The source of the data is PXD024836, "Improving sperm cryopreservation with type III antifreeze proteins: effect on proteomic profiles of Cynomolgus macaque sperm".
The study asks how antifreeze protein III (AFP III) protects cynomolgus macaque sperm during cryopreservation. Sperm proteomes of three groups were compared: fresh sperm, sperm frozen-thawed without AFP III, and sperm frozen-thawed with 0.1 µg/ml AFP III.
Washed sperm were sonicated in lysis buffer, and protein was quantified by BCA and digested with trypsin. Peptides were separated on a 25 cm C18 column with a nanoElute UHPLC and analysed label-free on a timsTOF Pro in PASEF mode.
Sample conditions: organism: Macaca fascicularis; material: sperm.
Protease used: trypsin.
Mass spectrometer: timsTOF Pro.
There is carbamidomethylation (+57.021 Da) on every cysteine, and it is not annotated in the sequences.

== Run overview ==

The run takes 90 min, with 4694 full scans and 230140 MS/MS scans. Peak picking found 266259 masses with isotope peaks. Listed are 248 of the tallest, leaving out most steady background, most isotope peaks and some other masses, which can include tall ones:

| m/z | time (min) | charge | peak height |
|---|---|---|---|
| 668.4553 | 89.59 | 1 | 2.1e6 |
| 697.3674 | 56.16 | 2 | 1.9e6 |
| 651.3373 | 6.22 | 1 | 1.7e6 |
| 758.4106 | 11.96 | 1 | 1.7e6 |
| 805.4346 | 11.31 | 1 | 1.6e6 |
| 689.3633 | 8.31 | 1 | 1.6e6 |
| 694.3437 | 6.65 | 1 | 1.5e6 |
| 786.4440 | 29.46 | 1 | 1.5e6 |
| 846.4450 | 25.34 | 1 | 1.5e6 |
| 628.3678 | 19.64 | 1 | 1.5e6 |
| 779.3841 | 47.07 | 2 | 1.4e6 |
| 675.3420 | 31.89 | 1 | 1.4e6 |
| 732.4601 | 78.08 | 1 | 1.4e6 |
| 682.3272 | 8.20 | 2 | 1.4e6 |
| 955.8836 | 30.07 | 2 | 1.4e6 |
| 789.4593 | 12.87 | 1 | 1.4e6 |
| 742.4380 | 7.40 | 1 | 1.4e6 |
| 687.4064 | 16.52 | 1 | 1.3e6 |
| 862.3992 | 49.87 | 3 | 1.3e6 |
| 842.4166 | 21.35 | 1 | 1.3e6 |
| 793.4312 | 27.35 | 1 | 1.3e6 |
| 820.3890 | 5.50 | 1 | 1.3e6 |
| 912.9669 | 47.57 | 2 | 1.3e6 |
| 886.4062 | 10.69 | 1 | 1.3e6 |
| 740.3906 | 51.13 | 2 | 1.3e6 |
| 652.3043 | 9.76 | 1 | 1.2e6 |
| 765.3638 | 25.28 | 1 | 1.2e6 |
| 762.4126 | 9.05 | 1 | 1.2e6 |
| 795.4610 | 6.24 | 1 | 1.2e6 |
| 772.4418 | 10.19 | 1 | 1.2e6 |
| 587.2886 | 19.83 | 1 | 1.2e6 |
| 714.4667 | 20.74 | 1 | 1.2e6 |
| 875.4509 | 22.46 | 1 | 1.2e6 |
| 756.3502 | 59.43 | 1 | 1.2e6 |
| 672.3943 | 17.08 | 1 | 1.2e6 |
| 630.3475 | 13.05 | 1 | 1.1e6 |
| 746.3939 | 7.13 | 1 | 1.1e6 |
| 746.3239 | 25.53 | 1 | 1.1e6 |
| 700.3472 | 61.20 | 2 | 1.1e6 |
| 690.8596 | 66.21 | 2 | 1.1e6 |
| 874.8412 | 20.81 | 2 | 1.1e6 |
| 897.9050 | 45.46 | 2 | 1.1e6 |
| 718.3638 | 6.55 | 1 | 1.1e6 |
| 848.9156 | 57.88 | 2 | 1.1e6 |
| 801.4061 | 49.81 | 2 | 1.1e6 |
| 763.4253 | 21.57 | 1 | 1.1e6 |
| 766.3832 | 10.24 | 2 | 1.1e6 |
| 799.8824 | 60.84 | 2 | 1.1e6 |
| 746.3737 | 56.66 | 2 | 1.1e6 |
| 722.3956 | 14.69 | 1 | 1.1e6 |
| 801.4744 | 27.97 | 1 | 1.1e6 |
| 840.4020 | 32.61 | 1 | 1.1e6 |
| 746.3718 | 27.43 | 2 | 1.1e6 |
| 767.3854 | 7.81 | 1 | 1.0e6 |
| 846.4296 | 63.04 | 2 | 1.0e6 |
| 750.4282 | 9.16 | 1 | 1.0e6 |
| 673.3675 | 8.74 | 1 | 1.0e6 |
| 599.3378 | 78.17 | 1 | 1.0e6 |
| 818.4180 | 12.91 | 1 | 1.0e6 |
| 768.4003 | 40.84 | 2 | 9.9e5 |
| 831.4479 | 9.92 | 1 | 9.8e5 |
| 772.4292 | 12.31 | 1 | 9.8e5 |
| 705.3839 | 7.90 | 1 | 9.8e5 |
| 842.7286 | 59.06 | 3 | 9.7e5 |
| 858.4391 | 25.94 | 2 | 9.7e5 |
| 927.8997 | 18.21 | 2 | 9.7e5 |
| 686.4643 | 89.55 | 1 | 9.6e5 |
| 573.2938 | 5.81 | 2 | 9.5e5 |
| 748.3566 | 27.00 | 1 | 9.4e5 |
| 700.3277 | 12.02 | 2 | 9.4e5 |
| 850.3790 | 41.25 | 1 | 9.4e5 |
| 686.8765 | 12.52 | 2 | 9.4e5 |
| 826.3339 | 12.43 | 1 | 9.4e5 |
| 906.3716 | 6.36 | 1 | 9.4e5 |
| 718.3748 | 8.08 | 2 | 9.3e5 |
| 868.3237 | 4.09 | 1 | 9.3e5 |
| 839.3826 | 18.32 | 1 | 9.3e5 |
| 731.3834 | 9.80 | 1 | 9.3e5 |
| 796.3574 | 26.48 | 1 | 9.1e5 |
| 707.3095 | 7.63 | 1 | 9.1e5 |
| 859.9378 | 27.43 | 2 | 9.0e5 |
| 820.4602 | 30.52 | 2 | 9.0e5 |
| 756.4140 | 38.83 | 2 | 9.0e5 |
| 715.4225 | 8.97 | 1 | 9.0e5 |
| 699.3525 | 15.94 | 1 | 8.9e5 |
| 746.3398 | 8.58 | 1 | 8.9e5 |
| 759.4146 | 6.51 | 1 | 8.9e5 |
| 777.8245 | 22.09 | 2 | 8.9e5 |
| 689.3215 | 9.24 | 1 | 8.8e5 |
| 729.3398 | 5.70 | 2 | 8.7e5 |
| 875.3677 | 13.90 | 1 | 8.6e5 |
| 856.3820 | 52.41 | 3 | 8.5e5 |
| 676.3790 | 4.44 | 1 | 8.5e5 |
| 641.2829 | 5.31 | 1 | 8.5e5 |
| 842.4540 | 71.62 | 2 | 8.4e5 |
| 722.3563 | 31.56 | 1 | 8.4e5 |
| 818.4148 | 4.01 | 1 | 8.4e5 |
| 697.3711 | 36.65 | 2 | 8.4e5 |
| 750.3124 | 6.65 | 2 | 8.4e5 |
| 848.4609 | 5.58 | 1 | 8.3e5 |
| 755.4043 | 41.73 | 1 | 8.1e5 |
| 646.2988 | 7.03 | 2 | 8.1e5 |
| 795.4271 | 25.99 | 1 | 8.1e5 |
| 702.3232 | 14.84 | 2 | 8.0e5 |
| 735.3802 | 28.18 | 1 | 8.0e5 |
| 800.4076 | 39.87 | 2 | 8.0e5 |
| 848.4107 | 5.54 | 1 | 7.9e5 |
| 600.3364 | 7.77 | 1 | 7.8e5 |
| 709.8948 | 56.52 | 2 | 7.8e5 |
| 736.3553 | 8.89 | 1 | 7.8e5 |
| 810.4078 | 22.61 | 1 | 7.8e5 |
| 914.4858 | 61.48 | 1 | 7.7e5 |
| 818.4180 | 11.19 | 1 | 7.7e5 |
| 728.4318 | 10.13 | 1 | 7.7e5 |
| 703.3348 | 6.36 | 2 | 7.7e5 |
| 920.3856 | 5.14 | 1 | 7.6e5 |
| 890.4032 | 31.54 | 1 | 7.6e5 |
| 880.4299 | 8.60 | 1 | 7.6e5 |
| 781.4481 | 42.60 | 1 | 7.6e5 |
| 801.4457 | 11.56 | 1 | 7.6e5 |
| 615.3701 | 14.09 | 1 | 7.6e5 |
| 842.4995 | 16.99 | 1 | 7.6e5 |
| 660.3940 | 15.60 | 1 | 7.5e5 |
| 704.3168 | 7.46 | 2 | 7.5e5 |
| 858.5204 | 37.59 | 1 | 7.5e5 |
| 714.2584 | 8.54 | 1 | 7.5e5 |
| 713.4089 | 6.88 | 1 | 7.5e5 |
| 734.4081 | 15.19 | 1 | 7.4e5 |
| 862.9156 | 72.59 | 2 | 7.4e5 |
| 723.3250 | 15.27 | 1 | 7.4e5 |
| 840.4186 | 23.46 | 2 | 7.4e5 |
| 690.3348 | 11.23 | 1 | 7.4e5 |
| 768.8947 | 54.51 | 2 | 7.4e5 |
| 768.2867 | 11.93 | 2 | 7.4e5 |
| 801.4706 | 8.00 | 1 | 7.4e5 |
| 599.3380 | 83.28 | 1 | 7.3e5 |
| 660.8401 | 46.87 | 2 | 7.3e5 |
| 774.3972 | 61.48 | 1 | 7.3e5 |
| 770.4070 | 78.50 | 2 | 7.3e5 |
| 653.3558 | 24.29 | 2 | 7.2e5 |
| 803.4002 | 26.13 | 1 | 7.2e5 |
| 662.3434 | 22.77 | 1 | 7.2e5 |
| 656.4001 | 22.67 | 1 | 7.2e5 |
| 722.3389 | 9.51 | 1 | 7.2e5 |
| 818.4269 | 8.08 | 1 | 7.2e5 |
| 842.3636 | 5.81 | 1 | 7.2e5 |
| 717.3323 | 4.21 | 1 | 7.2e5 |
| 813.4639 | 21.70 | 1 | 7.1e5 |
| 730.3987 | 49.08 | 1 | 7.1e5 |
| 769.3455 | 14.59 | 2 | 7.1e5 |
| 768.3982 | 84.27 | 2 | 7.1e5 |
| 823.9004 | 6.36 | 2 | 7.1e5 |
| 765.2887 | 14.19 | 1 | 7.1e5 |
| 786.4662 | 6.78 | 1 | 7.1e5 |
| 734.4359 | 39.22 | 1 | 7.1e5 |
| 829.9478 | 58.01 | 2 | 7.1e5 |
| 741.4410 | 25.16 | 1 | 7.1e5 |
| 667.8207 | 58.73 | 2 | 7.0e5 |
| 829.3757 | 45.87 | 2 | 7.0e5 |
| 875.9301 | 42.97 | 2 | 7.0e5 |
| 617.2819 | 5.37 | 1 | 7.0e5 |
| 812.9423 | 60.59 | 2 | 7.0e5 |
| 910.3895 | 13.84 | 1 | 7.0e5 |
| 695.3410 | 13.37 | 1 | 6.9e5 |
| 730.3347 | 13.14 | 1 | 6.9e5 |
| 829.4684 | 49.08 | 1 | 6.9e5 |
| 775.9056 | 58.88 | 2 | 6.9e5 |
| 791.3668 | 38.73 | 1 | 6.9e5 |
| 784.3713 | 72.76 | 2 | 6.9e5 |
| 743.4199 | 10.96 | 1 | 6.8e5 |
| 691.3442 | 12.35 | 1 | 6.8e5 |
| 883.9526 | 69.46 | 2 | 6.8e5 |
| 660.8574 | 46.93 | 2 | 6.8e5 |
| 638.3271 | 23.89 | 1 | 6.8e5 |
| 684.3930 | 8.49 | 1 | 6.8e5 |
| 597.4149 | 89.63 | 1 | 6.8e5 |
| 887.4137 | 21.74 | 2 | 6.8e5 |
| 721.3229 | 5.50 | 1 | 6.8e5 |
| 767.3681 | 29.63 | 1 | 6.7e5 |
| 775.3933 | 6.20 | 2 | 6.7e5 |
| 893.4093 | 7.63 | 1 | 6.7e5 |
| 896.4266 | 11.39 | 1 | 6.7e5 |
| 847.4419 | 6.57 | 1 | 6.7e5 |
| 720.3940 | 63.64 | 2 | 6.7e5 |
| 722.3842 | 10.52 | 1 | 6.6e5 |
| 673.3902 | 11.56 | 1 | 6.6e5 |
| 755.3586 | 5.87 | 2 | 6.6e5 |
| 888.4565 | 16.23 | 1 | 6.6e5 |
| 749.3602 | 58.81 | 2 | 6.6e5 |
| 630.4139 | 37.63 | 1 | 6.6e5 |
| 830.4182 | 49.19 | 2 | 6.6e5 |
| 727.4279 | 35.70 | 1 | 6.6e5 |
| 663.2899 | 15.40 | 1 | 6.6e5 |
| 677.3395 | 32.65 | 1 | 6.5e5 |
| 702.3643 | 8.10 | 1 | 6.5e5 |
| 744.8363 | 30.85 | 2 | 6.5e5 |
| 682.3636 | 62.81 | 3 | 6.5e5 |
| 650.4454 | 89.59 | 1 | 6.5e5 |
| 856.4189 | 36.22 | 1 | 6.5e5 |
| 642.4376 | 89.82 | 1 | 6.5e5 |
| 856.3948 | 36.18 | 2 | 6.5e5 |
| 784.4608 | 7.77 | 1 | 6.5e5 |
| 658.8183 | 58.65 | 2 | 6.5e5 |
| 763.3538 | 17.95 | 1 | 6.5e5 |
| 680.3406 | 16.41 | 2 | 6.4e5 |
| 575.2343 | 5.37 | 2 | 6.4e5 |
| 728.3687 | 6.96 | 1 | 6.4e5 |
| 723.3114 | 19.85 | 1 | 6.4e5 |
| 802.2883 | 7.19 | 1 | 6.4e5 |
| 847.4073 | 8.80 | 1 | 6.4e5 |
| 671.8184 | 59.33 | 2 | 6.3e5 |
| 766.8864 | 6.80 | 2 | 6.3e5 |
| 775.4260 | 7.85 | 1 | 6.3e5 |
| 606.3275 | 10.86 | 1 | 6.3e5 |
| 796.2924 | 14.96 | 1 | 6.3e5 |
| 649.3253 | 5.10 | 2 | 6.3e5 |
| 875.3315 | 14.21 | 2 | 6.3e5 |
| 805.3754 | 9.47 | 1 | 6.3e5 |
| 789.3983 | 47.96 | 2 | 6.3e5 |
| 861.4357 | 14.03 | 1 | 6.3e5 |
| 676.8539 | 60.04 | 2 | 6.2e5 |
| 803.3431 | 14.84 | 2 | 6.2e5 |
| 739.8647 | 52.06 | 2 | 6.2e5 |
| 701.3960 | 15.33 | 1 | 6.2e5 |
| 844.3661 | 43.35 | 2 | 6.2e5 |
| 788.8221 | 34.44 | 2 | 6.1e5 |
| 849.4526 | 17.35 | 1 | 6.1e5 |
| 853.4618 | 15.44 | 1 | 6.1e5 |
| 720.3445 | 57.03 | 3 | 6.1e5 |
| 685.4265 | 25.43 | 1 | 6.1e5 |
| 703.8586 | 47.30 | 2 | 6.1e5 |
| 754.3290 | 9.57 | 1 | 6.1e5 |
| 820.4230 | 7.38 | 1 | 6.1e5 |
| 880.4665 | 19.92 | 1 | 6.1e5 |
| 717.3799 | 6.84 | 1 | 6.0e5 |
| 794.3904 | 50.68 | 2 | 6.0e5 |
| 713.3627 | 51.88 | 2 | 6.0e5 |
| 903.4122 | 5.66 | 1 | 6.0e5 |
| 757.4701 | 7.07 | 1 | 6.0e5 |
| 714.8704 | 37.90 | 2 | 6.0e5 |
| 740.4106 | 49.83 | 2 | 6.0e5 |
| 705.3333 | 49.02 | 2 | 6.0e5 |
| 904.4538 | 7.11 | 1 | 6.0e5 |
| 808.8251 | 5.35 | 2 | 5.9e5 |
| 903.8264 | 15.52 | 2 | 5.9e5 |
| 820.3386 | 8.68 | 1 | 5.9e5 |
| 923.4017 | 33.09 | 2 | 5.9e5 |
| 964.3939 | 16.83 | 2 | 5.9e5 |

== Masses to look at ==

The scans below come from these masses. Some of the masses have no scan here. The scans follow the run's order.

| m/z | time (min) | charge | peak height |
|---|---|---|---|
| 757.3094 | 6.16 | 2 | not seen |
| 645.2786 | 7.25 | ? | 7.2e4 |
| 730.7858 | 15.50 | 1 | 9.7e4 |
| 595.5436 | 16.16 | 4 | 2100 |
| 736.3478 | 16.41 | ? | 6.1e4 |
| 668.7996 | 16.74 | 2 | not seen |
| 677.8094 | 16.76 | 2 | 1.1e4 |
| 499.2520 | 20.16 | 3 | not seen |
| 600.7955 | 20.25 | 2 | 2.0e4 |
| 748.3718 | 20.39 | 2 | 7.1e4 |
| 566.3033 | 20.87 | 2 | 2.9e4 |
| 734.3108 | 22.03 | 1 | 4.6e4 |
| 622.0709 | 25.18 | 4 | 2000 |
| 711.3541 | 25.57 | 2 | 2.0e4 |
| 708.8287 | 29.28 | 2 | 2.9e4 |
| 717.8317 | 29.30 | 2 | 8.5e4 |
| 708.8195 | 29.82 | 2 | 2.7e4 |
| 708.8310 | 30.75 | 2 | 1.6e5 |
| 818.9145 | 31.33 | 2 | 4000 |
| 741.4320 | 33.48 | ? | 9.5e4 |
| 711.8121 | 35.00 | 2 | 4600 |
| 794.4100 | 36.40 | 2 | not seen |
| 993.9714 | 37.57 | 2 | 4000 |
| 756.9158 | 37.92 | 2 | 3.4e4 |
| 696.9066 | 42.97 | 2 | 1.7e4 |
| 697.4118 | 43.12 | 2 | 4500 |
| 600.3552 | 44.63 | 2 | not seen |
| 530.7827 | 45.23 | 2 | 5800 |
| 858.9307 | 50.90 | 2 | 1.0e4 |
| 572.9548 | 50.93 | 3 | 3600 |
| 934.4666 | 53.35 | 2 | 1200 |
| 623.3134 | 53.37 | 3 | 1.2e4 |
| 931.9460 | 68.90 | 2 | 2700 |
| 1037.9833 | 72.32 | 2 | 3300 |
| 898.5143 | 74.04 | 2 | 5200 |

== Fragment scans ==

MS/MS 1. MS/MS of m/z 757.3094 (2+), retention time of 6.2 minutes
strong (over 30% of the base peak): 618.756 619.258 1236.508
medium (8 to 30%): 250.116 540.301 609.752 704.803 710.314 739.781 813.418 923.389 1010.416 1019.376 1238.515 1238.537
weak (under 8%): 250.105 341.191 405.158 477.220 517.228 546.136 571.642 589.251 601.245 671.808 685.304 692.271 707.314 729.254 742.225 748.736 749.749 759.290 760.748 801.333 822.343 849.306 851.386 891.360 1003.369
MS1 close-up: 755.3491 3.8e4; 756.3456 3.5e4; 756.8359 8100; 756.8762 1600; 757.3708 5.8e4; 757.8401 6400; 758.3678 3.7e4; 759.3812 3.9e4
Candidates:
  NYPESTDTESGDAK	90%
Peak identities:
| m/z | ion |
|---|---|
| 250.116 | a2 |
| 405.158 | int(STDT) |
| 477.220 | y5 |
| 609.752 | y12-H2O²⁺ |
| 618.756 | y12²⁺ |
| 619.258 | y12²⁺ isotope |
| 692.271 | b6 |
| 707.314 | y7 |
| 822.343 | y8 |
| 923.389 | y9 |
| 1010.416 | y10 |
| 1019.376 | b9-H2O |
| 1236.508 | y12 |

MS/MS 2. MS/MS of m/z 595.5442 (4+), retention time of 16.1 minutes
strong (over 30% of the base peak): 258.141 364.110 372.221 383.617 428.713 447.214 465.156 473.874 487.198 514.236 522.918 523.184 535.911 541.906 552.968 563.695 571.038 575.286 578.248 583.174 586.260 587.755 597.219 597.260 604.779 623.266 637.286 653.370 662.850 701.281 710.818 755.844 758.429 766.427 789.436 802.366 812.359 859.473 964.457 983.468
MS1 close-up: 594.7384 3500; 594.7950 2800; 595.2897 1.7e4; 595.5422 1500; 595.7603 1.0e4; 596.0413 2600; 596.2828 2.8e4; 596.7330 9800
Candidates:
  QTM[Oxidation]QVDEHARPQT[Dehydrated]TLEQLQK	15%
  QT[Dehydrated]M[Oxidation]QVDEHARPQTTLEQLQK	5%
  QTM[Oxidation]QVDE[Dehydrated]HARPQTTLEQLQK	5%
  QTM[Oxidation]QVD[Dehydrated]EHARPQTTLEQLQK	5%
  another sequence or form	70%
Peak identities for the leading candidate:
| m/z | ion |
|---|---|
| 258.141 | y2-NH3 |
| 487.198 | b4-H2O |
| 586.260 | b5-H2O |
| 653.370 | y11-H2O²⁺ |
| 701.281 | b6-H2O |
| 710.818 | b12-NH3²⁺ |
| 758.429 | y6 |
| 766.427 | y13²⁺ |
| 802.366 | b14-H2O²⁺ |
| 859.473 | y7 |

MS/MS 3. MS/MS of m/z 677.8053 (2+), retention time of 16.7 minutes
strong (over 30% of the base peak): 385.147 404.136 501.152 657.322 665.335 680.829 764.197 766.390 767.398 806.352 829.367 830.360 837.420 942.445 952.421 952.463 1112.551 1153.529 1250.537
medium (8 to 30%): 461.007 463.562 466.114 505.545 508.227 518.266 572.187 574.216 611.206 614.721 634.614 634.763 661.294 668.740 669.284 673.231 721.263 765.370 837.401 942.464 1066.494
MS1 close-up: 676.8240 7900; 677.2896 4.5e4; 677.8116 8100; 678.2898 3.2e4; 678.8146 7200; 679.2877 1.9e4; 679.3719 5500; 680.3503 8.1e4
Candidates:
  NSSNDATFEIEK	90%
Peak identities:
| m/z | ion |
|---|---|
| 385.147 | b4-H2O |
| 404.136 | int(SSND) |
| 501.152 | b5-NH3 |
| 518.266 | y4 |
| 572.187 | b6-NH3 |
| 665.335 | y5 |
| 669.284 | p-NH3²⁺ |
| 673.231 | b7-NH3 |
| 766.390 | y6 |
| 837.420 | y7 |
| 952.463 | y8 |
| 1066.494 | y9 |
| 1153.529 | y10 |

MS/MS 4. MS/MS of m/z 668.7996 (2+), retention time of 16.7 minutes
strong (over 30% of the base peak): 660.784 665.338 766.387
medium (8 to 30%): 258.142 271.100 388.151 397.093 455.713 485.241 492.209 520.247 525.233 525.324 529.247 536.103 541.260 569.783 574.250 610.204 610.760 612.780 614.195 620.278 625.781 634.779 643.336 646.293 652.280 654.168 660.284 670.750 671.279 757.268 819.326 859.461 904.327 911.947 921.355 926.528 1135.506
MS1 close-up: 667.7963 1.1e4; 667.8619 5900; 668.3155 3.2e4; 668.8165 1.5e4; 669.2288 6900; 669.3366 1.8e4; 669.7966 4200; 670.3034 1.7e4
Candidates:
  NSSND[Dehydrated]ATFEIEK	20%
  NSS[Dehydrated]NDATFEIEK	15%
  another sequence or form	65%
Peak identities for the leading candidate:
| m/z | ion |
|---|---|
| 258.142 | y2-H2O |
| 271.100 | b3-H2O |
| 660.284 | p-NH3²⁺ |
| 660.784 | p-NH3²⁺ isotope |
| 665.338 | y5 |
| 766.387 | y6 |
| 819.326 | b8 |
| 1135.506 | y10 |

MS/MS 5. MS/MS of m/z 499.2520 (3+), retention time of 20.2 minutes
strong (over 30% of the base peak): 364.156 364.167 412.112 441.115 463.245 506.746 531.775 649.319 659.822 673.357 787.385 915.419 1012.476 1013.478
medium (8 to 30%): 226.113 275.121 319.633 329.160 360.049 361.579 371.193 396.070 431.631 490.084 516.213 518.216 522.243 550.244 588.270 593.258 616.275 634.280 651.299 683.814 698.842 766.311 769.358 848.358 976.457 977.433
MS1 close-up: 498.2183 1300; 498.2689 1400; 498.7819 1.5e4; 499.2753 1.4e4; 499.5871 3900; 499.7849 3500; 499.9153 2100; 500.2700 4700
Candidates:
  LQELPEHWTNTK	90%
Peak identities:
| m/z | ion |
|---|---|
| 364.156 | int(PEH) |
| 371.193 | b3 |
| 463.245 | y4 |
| 506.746 | y8²⁺ |
| 616.275 | b10-NH3²⁺ |
| 649.319 | y5 |
| 769.358 | y6-NH3 |
| 915.419 | y7 |
| 1012.476 | y8 |
| 1013.478 | y8 isotope |

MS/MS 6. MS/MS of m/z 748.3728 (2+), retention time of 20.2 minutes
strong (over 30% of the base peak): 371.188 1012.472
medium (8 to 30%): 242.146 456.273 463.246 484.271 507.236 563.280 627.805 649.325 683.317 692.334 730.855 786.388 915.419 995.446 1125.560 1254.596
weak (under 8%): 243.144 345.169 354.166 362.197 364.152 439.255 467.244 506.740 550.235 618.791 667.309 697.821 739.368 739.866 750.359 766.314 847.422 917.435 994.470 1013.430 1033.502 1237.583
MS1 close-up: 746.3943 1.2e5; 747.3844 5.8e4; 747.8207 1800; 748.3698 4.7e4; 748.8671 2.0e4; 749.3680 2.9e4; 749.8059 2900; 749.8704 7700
Same neutral mass as scan 5, at another charge and at about the same time. Recurring here: that scan's b3, y4, y5, y7, y8 and y8²⁺.
Candidates:
  LQELPEHWTNTK	99%
Peak identities:
| m/z | ion |
|---|---|
| 242.146 | b2 |
| 345.169 | y3-NH3 |
| 354.166 | b3-NH3 |
| 362.197 | y3 |
| 371.188 | b3 |
| 456.273 | a4 |
| 463.246 | y4 |
| 467.244 | b4-NH3 |
| 484.271 | b4 |
| 506.740 | y8²⁺ |
| 550.235 | int(PEHW) |
| 563.280 | y9²⁺ |
| 618.791 | y10-H2O²⁺ |
| 627.805 | y10²⁺ |
| 649.325 | y5 |
| 683.317 | y11-NH3²⁺ |
| 739.368 | p-H2O²⁺ |
| 739.866 | p-NH3²⁺ |
| 786.388 | y6 |
| 847.422 | b7 |
| 915.419 | y7 |
| 994.470 | y8-H2O |
| 995.446 | y8-NH3 |
| 1012.472 | y8 |
| 1033.502 | b8 |
| 1125.560 | y9 |
| 1237.583 | y10-NH3 |
| 1254.596 | y10 |

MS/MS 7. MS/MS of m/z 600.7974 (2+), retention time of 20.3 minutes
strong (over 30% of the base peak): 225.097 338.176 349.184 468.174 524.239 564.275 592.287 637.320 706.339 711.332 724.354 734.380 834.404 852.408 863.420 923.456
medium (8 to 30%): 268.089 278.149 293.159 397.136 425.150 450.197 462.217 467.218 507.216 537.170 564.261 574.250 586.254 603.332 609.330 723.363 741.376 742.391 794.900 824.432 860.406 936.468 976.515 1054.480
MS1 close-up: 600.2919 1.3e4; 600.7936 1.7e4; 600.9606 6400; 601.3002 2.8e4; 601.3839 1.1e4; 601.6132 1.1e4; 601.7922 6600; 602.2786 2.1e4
Candidates: not identified

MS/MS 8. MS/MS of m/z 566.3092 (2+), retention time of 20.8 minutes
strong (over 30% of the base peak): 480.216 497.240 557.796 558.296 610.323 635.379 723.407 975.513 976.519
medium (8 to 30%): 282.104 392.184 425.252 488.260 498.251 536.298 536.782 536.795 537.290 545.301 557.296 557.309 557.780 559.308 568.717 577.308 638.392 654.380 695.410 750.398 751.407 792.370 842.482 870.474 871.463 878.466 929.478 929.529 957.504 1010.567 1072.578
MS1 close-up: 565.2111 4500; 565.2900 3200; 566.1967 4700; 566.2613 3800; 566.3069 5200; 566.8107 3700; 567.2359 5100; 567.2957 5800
Candidates:
  RPQDILFSR	99%
Peak identities:
| m/z | ion |
|---|---|
| 392.184 | y3-NH3 |
| 480.216 | b4-NH3 |
| 488.260 | y8²⁺ |
| 497.240 | b4 |
| 557.309 | p-H2O²⁺ |
| 557.796 | p-NH3²⁺ |
| 558.296 | p-NH3²⁺ isotope |
| 610.323 | b5 |
| 635.379 | y5 |
| 695.410 | a6 |
| 723.407 | b6 |
| 842.482 | a7 |
| 870.474 | b7 |
| 878.466 | y7 |
| 957.504 | b8 |
| 975.513 | y8 |

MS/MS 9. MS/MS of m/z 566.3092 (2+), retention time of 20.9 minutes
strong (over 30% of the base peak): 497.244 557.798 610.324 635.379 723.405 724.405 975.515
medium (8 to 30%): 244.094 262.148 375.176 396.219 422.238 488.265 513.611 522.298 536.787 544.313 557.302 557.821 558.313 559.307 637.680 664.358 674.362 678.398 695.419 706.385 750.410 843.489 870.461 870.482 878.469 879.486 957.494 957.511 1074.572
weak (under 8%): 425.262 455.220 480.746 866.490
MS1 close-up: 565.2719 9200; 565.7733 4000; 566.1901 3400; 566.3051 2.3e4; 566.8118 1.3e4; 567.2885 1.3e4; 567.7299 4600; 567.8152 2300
Same precursor as scan 8 and at about the same time. Recurring here: scan 8's b5, b6, b7, b8, y5, y7, y8 and y8²⁺.
Candidates:
  RPQDILFSR	99%
Peak identities:
| m/z | ion |
|---|---|
| 262.148 | y2 |
| 488.265 | y8²⁺ |
| 497.244 | b4 |
| 522.298 | y4 |
| 557.302 | p-H2O²⁺ |
| 557.798 | p-NH3²⁺ |
| 610.324 | b5 |
| 635.379 | y5 |
| 695.419 | a6 |
| 706.385 | b6-NH3 |
| 723.405 | b6 |
| 750.410 | y6 |
| 870.482 | b7 |
| 878.469 | y7 |
| 957.511 | b8 |
| 975.515 | y8 |

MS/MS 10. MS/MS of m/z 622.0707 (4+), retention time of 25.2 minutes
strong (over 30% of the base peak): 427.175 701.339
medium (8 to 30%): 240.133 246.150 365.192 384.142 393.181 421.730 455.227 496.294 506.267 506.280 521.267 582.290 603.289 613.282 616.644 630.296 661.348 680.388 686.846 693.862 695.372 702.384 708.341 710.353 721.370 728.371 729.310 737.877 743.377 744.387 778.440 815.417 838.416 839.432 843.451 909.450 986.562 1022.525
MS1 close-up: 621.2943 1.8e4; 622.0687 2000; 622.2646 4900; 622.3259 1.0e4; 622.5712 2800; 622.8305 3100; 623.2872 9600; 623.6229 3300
Candidates:
  EKPSIFHQQALPGTHIPEEAQK	60%
  another sequence or form	40%
Peak identities:
| m/z | ion |
|---|---|
| 240.133 | b2-H2O |
| 393.181 | int(PGTH) |
| 427.175 | int(PEEA) |
| 506.267 | int(PGTHI) |
| 701.339 | y6 |
| 710.353 | int(PSIFHQ) |
| 743.377 | y20³⁺ |
| 839.432 | b7 |
| 1022.525 | y18²⁺ |

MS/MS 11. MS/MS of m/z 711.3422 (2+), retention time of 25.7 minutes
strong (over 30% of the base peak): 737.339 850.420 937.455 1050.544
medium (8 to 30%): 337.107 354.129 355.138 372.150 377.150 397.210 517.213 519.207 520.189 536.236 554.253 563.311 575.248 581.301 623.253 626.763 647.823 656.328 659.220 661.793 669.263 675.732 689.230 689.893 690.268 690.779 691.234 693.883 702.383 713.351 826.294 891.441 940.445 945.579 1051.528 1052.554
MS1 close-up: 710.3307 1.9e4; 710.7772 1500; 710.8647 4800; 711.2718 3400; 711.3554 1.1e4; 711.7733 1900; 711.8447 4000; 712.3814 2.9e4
Candidates:
  ENQLSLPDQSYK	90%
Peak identities:
| m/z | ion |
|---|---|
| 372.150 | b3 |
| 397.210 | y3 |
| 554.253 | b5-H2O |
| 581.301 | y10-NH3²⁺ |
| 623.253 | y5-NH3 |
| 737.339 | y6 |
| 850.420 | y7 |
| 937.455 | y8 |
| 1050.544 | y9 |

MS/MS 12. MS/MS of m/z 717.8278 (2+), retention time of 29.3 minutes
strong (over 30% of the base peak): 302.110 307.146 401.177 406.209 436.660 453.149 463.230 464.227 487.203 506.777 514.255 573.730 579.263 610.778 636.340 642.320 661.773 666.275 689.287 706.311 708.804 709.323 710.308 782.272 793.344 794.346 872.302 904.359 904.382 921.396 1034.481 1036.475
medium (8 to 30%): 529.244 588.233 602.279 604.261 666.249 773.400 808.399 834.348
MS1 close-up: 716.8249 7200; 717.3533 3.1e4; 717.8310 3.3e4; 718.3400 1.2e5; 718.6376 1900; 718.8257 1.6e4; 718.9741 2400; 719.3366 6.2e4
Candidates:
  VDWLQSQN[Deamidated]GVCK	98%
Peak identities:
| m/z | ion |
|---|---|
| 302.110 | int(DW) |
| 307.146 | y2 |
| 401.177 | b3 |
| 406.209 | y3 |
| 463.230 | y4 |
| 514.255 | b4 |
| 602.279 | y10-NH3²⁺ |
| 610.778 | y10²⁺ |
| 642.320 | b5 |
| 689.287 | y6-NH3 |
| 706.311 | y6 |
| 709.323 | p-NH3²⁺ |
| 793.344 | y7 |
| 904.382 | y8-NH3 |
| 921.396 | y8 |
| 1034.481 | y9 |

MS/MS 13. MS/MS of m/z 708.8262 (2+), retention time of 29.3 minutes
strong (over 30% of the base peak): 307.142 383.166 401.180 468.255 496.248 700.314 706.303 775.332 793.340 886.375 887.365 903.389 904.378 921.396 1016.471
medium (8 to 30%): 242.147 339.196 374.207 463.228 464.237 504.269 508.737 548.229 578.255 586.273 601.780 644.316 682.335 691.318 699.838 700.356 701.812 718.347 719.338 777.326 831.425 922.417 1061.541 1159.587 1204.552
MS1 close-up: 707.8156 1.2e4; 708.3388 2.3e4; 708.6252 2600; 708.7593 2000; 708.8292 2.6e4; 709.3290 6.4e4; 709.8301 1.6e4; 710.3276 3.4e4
Candidates:
  VDWLQSQN[Ammonia-loss]GVCK	45%
  VDWLQSQ[Ammonia-loss]NGVCK	30%
  another sequence or form	25%
Peak identities for the leading candidate:
| m/z | ion |
|---|---|
| 242.147 | int(LQ) |
| 307.142 | y2 |
| 383.166 | b3-H2O |
| 401.180 | b3 |
| 463.228 | y4 |
| 496.248 | b4-H2O |
| 508.737 | y9²⁺ |
| 601.780 | y10²⁺ |
| 700.314 | p-NH3²⁺ |
| 775.332 | y7 |
| 886.375 | y8-NH3 |
| 903.389 | y8 |
| 1016.471 | y9 |

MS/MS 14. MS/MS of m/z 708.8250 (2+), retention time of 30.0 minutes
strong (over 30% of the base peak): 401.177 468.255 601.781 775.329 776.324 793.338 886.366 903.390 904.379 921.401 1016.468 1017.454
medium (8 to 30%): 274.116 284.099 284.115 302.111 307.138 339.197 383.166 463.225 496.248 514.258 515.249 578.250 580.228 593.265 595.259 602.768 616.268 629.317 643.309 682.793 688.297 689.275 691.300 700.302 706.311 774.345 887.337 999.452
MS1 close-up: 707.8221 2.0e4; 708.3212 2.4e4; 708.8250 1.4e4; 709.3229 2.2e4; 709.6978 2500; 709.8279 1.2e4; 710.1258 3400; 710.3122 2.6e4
Candidates:
  VDWLQSQN[Ammonia-loss]GVCK	45%
  VDWLQSQ[Ammonia-loss]NGVCK	30%
  another sequence or form	25%
Peak identities for the leading candidate:
| m/z | ion |
|---|---|
| 307.138 | y2 |
| 383.166 | b3-H2O |
| 401.177 | b3 |
| 463.225 | y4 |
| 496.248 | b4-H2O |
| 514.258 | b4 |
| 593.265 | y10-NH3²⁺ |
| 601.781 | y10²⁺ |
| 688.297 | y6 |
| 700.302 | p-NH3²⁺ |
| 775.329 | y7 |
| 886.366 | y8-NH3 |
| 903.390 | y8 |
| 999.452 | y9-NH3 |
| 1016.468 | y9 |

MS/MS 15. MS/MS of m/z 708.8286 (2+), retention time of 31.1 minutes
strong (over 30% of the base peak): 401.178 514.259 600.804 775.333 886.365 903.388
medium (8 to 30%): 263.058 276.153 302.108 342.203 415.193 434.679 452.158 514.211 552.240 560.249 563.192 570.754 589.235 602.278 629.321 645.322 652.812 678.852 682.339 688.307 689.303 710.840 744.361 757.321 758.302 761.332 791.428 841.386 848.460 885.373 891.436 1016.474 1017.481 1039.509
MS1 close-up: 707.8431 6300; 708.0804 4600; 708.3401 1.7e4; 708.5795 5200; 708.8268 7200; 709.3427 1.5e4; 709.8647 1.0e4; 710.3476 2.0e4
Candidates:
  VDWLQSQN[Ammonia-loss]GVCK	35%
  another sequence or form	65%
Peak identities:
| m/z | ion |
|---|---|
| 302.108 | int(DW) |
| 401.178 | b3 |
| 415.193 | int(DWL) |
| 514.259 | b4 |
| 560.249 | y5 |
| 688.307 | y6 |
| 757.321 | y7-H2O |
| 758.302 | y7-NH3 |
| 775.333 | y7 |
| 885.373 | y8-H2O |
| 886.365 | y8-NH3 |
| 903.388 | y8 |
| 1016.474 | y9 |
| 1017.481 | y9 isotope |

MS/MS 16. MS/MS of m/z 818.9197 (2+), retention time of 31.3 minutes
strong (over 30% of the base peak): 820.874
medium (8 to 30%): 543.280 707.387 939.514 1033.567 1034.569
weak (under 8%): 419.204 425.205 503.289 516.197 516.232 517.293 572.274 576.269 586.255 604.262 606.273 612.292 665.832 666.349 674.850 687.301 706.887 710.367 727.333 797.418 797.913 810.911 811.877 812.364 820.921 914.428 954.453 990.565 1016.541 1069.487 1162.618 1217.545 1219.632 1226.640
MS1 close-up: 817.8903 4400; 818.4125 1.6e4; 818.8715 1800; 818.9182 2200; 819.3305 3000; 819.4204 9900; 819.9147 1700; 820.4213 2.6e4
Candidates:
  FAAQGEPK[Carbamyl]VYNTLR	40%
  another sequence or form	60%
Peak identities:
| m/z | ion |
|---|---|
| 503.289 | y4 |
| 517.293 | y8²⁺ |
| 576.269 | a6 |
| 586.255 | b6-H2O |
| 604.262 | b6 |
| 665.832 | y11-NH3²⁺ |
| 666.349 | y5 |
| 954.453 | b9-NH3 |
| 1016.541 | y8-NH3 |
| 1033.567 | y8 |
| 1034.569 | y8 isotope |
| 1162.618 | y9 |
| 1219.632 | y10 |

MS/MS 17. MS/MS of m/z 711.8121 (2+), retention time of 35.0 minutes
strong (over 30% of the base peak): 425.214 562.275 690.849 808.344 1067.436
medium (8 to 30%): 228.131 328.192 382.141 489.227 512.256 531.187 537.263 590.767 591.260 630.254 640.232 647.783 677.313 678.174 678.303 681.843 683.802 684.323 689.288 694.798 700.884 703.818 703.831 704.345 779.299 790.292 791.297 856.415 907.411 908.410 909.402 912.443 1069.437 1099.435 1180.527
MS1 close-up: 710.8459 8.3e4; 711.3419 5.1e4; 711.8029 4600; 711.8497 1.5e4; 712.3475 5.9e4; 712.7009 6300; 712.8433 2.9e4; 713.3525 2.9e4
Candidates:
  GANLCVMDHFMK	99%
Peak identities:
| m/z | ion |
|---|---|
| 228.131 | int(NL) |
| 425.214 | y3 |
| 562.275 | y4 |
| 590.767 | y9²⁺ |
| 630.254 | b11-NH3²⁺ |
| 647.783 | y10²⁺ |
| 677.313 | y5 |
| 808.344 | y6 |
| 907.411 | y7 |
| 1067.436 | y8 |
| 1180.527 | y9 |

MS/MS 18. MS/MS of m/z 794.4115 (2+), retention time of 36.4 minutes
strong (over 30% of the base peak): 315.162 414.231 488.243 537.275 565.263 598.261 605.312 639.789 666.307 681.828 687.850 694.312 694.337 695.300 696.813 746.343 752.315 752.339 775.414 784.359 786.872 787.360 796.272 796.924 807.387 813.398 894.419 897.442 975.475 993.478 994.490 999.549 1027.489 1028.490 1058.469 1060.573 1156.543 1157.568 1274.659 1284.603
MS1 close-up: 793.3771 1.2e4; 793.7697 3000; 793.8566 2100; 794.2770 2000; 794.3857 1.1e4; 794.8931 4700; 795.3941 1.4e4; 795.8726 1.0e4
Candidates:
  SQVVDGGGIGIIEESK	60%
  another sequence or form	40%
Peak identities:
| m/z | ion |
|---|---|
| 315.162 | b3 |
| 414.231 | b4 |
| 605.312 | y5 |
| 775.414 | y7 |
| 813.398 | b9 |
| 1157.568 | y12-NH3 |

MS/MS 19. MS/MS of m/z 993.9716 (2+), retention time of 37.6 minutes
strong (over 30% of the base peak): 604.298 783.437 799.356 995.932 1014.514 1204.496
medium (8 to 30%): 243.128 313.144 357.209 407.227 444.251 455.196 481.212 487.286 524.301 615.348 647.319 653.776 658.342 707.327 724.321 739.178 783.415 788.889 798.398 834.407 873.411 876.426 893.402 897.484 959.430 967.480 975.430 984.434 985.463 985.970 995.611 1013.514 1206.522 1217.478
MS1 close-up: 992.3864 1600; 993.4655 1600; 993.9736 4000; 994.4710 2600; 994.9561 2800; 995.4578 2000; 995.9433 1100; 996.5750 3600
Candidates:
  EILSVDCSAN[Deamidated]NPAQAQLR	40%
  another sequence or form	60%
Peak identities:
| m/z | ion |
|---|---|
| 243.128 | b2 |
| 487.286 | y4 |
| 524.301 | b5-H2O |
| 615.348 | y5 |
| 783.437 | y7 |
| 799.356 | b7-H2O |
| 897.484 | y8 |
| 975.430 | b9 |
| 985.463 | p-NH3²⁺ |
| 985.970 | p-NH3²⁺ isotope |
| 1204.496 | b11 |

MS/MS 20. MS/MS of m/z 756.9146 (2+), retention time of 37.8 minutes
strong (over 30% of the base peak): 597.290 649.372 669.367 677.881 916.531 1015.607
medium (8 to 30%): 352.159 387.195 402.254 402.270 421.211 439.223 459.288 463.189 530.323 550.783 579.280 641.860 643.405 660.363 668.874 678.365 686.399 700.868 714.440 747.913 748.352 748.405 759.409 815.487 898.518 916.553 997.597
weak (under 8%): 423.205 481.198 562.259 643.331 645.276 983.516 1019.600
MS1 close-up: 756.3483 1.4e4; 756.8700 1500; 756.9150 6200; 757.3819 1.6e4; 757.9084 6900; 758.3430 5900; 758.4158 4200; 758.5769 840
Candidates:
  SAGPGQVTTALAGAAIK	99%
Peak identities:
| m/z | ion |
|---|---|
| 352.159 | b5-H2O |
| 402.270 | y4 |
| 459.288 | y5 |
| 481.198 | b6-NH3 |
| 530.323 | y6 |
| 579.280 | b7-H2O |
| 597.290 | b7 |
| 643.405 | y7 |
| 649.372 | y14²⁺ |
| 668.874 | y15-H2O²⁺ |
| 669.367 | y15-NH3²⁺ |
| 677.881 | y15²⁺ |
| 714.440 | y8 |
| 747.913 | p-H2O²⁺ |
| 748.405 | p-NH3²⁺ |
| 815.487 | y9 |
| 898.518 | y10-H2O |
| 916.553 | y10 |
| 983.516 | b11 |
| 997.597 | y11-H2O |
| 1015.607 | y11 |

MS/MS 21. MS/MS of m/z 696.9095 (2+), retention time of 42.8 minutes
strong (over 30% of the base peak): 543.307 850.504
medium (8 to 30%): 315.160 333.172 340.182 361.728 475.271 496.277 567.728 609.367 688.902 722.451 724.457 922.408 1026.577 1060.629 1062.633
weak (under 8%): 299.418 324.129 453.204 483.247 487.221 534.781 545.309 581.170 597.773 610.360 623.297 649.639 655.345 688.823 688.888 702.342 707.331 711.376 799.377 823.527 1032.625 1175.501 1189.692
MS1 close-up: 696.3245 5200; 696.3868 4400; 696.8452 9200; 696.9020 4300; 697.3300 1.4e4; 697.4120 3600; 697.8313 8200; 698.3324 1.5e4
Candidates:
  RLPELLQPLEGK	99%
Peak identities:
| m/z | ion |
|---|---|
| 315.160 | y3-H2O |
| 333.172 | y3 |
| 340.182 | int(LPE) |
| 361.728 | b6²⁺ |
| 496.277 | b4 |
| 543.307 | y5 |
| 609.367 | b5 |
| 722.451 | b6 |
| 850.504 | b7 |
| 1026.577 | y9 |
| 1060.629 | b9 |
| 1189.692 | b10 |

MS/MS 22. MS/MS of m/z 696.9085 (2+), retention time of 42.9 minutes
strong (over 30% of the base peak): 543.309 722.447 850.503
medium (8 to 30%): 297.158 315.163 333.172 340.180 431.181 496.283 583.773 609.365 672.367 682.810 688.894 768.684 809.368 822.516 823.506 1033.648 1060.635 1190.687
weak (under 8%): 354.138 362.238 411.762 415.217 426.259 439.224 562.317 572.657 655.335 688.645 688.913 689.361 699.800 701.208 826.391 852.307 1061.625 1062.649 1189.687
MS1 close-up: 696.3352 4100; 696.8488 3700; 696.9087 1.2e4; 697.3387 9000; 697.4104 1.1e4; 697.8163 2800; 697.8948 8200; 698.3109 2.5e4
Same precursor as scan 21 and at about the same time. Recurring here: that scan's b4, b5, b6, b7, b9, b10, y3 and y5.
Candidates:
  RLPELLQPLEGK	99%
Peak identities:
| m/z | ion |
|---|---|
| 315.163 | y3-H2O |
| 333.172 | y3 |
| 496.283 | b4 |
| 543.309 | y5 |
| 562.317 | y10²⁺ |
| 609.365 | b5 |
| 722.447 | b6 |
| 850.503 | b7 |
| 1060.635 | b9 |
| 1189.687 | b10 |

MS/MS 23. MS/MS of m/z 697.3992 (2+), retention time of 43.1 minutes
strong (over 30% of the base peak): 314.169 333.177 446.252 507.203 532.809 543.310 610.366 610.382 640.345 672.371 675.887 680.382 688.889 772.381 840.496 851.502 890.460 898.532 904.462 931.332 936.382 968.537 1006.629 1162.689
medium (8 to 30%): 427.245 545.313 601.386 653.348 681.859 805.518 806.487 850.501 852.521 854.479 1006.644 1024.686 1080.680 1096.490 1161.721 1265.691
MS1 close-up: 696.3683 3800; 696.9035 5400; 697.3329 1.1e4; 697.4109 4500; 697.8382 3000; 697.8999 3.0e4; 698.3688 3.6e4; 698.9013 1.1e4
Candidates: unidentified

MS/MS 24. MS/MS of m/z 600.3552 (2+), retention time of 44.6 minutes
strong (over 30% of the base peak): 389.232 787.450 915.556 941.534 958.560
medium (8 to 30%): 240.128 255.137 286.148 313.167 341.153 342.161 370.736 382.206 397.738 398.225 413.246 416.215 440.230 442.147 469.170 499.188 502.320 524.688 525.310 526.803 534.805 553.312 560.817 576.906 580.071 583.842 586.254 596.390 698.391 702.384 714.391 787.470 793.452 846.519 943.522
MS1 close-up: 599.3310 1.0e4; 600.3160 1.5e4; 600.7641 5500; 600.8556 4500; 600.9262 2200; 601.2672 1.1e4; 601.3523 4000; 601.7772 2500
Candidates:
  IQK[Carbamyl]WVILEK	90%
Peak identities:
| m/z | ion |
|---|---|
| 389.232 | y3 |
| 413.246 | b3 |
| 502.320 | y4 |
| 534.805 | y8-H2O²⁺ |
| 698.391 | b5 |
| 787.470 | y6 |
| 793.452 | b6-H2O |
| 941.534 | y7-NH3 |
| 958.560 | y7 |

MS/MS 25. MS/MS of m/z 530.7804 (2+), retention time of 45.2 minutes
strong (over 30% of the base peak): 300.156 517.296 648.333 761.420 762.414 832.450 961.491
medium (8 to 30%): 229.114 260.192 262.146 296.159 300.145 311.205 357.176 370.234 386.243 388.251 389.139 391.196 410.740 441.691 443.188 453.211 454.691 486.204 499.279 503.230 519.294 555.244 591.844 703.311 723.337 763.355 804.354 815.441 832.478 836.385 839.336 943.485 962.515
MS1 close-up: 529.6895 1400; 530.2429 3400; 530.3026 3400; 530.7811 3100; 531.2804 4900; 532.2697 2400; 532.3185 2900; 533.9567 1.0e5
Candidates:
  VEAIMEQLK	99%
Peak identities:
| m/z | ion |
|---|---|
| 229.114 | b2 |
| 260.192 | y2 |
| 300.156 | b3 |
| 388.251 | y3 |
| 499.279 | y4-H2O |
| 517.296 | y4 |
| 648.333 | y5 |
| 761.420 | y6 |
| 815.441 | y7-NH3 |
| 832.450 | y7 |
| 943.485 | y8-H2O |
| 961.491 | y8 |

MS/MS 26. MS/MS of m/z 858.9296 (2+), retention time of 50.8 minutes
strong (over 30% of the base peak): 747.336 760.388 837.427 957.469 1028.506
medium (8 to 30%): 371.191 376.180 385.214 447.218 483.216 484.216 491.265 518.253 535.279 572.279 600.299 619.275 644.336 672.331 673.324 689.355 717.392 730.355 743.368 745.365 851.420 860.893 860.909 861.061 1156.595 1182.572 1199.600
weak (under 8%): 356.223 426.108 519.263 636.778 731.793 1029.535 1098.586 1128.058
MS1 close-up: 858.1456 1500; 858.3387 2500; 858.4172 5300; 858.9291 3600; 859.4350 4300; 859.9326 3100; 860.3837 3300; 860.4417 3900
Candidates:
  IFDAAK[Carbamyl]APIQWEER	90%
Peak identities:
| m/z | ion |
|---|---|
| 376.180 | b3 |
| 385.214 | int(AAK[Carbamyl]A) |
| 447.218 | b4 |
| 518.253 | b5 |
| 600.299 | y9²⁺ |
| 619.275 | y4 |
| 672.331 | b6-NH3 |
| 689.355 | b6 |
| 743.368 | b7-NH3 |
| 747.336 | y5 |
| 760.388 | b7 |
| 957.469 | y7 |
| 1028.506 | y8 |
| 1098.586 | b10 |
| 1182.572 | y9-NH3 |
| 1199.600 | y9 |

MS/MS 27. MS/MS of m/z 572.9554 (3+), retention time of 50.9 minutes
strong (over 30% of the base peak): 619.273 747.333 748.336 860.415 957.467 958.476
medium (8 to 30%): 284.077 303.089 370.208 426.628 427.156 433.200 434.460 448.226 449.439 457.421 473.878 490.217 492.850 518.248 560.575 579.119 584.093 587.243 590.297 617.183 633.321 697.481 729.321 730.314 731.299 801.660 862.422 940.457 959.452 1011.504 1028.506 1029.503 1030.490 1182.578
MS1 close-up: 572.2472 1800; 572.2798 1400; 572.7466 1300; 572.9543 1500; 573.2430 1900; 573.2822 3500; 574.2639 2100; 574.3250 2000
Candidates:
  IFDAAK[Carbamyl]APIQWEER	35%
  [Carbamyl]-IFDAAKAPIQWEER	5%
  another sequence or form	60%
Peak identities for the leading candidate:
| m/z | ion |
|---|---|
| 433.200 | y3 |
| 518.248 | b5 |
| 619.273 | y4 |
| 729.321 | y5-H2O |
| 730.314 | y5-NH3 |
| 747.333 | y5 |
| 860.415 | y6 |
| 957.467 | y7 |
| 1028.506 | y8 |
| 1182.578 | y9-NH3 |

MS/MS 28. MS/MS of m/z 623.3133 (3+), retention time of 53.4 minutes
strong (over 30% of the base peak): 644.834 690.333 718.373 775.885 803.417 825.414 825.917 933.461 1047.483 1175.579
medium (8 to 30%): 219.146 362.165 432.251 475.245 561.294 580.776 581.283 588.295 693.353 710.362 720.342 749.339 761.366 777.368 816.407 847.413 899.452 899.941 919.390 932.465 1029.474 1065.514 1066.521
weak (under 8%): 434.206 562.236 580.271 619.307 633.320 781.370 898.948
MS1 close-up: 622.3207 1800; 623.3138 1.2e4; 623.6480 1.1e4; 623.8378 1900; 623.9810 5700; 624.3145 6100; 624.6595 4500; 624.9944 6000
Candidates:
  AFVDFLKDEIEEERK	99%
Peak identities:
| m/z | ion |
|---|---|
| 362.165 | int(FVD) |
| 432.251 | y3 |
| 561.294 | y4 |
| 580.271 | b5 |
| 581.283 | b10-NH3²⁺ |
| 588.295 | y9²⁺ |
| 644.834 | y10²⁺ |
| 690.333 | y5 |
| 693.353 | b6 |
| 718.373 | y11²⁺ |
| 775.885 | y12²⁺ |
| 803.417 | y6 |
| 816.407 | y13-H2O²⁺ |
| 825.414 | y13²⁺ |
| 825.917 | y13²⁺ isotope |
| 898.948 | y14²⁺ |
| 899.452 | y14²⁺ isotope |
| 932.465 | y7 |
| 1029.474 | y8-H2O |
| 1047.483 | y8 |
| 1065.514 | b9 |
| 1175.579 | y9 |

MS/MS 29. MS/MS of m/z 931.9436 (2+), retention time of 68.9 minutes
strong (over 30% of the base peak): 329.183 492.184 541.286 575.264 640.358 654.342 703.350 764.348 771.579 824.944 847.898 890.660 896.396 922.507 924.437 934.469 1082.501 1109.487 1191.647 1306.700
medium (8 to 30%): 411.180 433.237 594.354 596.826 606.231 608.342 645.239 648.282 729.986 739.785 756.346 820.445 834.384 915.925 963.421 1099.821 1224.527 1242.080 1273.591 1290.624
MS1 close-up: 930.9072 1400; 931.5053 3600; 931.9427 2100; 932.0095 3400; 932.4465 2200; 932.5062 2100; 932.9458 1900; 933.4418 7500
Candidates:
  VEVAQLNDVMDTMLER	60%
  another sequence or form	40%
Peak identities:
| m/z | ion |
|---|---|
| 640.358 | b6 |
| 764.348 | y6 |
| 1082.501 | b10-NH3 |
| 1109.487 | y9 |

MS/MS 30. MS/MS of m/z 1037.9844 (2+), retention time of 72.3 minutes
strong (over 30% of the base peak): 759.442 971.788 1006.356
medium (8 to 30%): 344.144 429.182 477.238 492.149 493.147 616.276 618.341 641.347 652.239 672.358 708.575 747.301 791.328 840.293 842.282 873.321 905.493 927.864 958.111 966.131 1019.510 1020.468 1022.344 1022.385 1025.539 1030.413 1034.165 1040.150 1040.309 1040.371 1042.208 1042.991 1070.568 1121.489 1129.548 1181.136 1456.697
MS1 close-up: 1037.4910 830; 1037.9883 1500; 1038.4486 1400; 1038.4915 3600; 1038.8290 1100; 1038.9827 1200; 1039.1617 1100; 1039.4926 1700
Candidates: no confident match

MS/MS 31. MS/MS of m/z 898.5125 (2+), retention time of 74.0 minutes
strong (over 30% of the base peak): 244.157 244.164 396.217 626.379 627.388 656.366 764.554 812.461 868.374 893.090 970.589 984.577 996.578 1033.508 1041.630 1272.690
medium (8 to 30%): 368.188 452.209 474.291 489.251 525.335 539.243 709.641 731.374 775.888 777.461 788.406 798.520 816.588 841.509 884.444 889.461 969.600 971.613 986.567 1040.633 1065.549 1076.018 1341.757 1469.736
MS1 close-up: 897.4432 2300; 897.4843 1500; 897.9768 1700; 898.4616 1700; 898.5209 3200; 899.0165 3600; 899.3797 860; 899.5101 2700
Candidates:
  ATK[Carbamyl]ITELALWTPALPK	40%
  another sequence or form	60%
Peak identities:
| m/z | ion |
|---|---|
| 244.164 | y2 |
| 525.335 | y5 |
| 626.379 | y6 |
| 812.461 | y7 |
| 996.578 | y9 |

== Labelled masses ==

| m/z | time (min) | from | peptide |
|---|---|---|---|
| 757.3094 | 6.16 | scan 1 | NYPESTDTESGDAK |
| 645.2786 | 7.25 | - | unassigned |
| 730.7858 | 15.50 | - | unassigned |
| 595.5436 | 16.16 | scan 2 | QTM[Oxidation]QVDEHARPQT[Dehydrated]TLEQLQK (only a guess) |
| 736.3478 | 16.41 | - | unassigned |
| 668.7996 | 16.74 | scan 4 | NSSND[Dehydrated]ATFEIEK (only a guess) |
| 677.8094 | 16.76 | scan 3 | NSSNDATFEIEK |
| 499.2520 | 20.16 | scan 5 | LQELPEHWTNTK |
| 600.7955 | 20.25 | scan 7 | unassigned |
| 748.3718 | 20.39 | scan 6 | LQELPEHWTNTK |
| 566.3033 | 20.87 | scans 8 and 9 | RPQDILFSR |
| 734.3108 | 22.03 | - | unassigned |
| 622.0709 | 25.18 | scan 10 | EKPSIFHQQALPGTHIPEEAQK (uncertain) |
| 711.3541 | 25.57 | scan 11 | ENQLSLPDQSYK |
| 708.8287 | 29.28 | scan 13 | VDWLQSQN[Ammonia-loss]GVCK (only a guess) |
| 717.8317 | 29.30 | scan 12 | VDWLQSQN[Deamidated]GVCK |
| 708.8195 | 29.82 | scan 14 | VDWLQSQN[Ammonia-loss]GVCK (only a guess) |
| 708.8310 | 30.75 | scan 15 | VDWLQSQN[Ammonia-loss]GVCK (only a guess) |
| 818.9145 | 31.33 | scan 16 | FAAQGEPK[Carbamyl]VYNTLR (only a guess) |
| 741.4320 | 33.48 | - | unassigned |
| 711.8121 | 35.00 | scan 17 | GANLCVMDHFMK |
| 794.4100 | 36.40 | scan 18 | SQVVDGGGIGIIEESK (uncertain) |
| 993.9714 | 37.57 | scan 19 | EILSVDCSAN[Deamidated]NPAQAQLR (only a guess) |
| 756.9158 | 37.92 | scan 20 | SAGPGQVTTALAGAAIK |
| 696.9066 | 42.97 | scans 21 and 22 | RLPELLQPLEGK |
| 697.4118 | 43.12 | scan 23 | unassigned |
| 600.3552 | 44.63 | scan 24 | IQK[Carbamyl]WVILEK |
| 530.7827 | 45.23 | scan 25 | VEAIMEQLK |
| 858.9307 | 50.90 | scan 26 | IFDAAK[Carbamyl]APIQWEER |
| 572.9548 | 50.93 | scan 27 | IFDAAK[Carbamyl]APIQWEER (only a guess) |
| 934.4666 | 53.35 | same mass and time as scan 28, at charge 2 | AFVDFLKDEIEEERK |
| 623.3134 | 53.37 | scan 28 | AFVDFLKDEIEEERK |
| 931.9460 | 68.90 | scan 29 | VEVAQLNDVMDTMLER (uncertain) |
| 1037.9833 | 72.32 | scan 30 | unassigned |
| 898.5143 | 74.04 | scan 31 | ATK[Carbamyl]ITELALWTPALPK (only a guess) |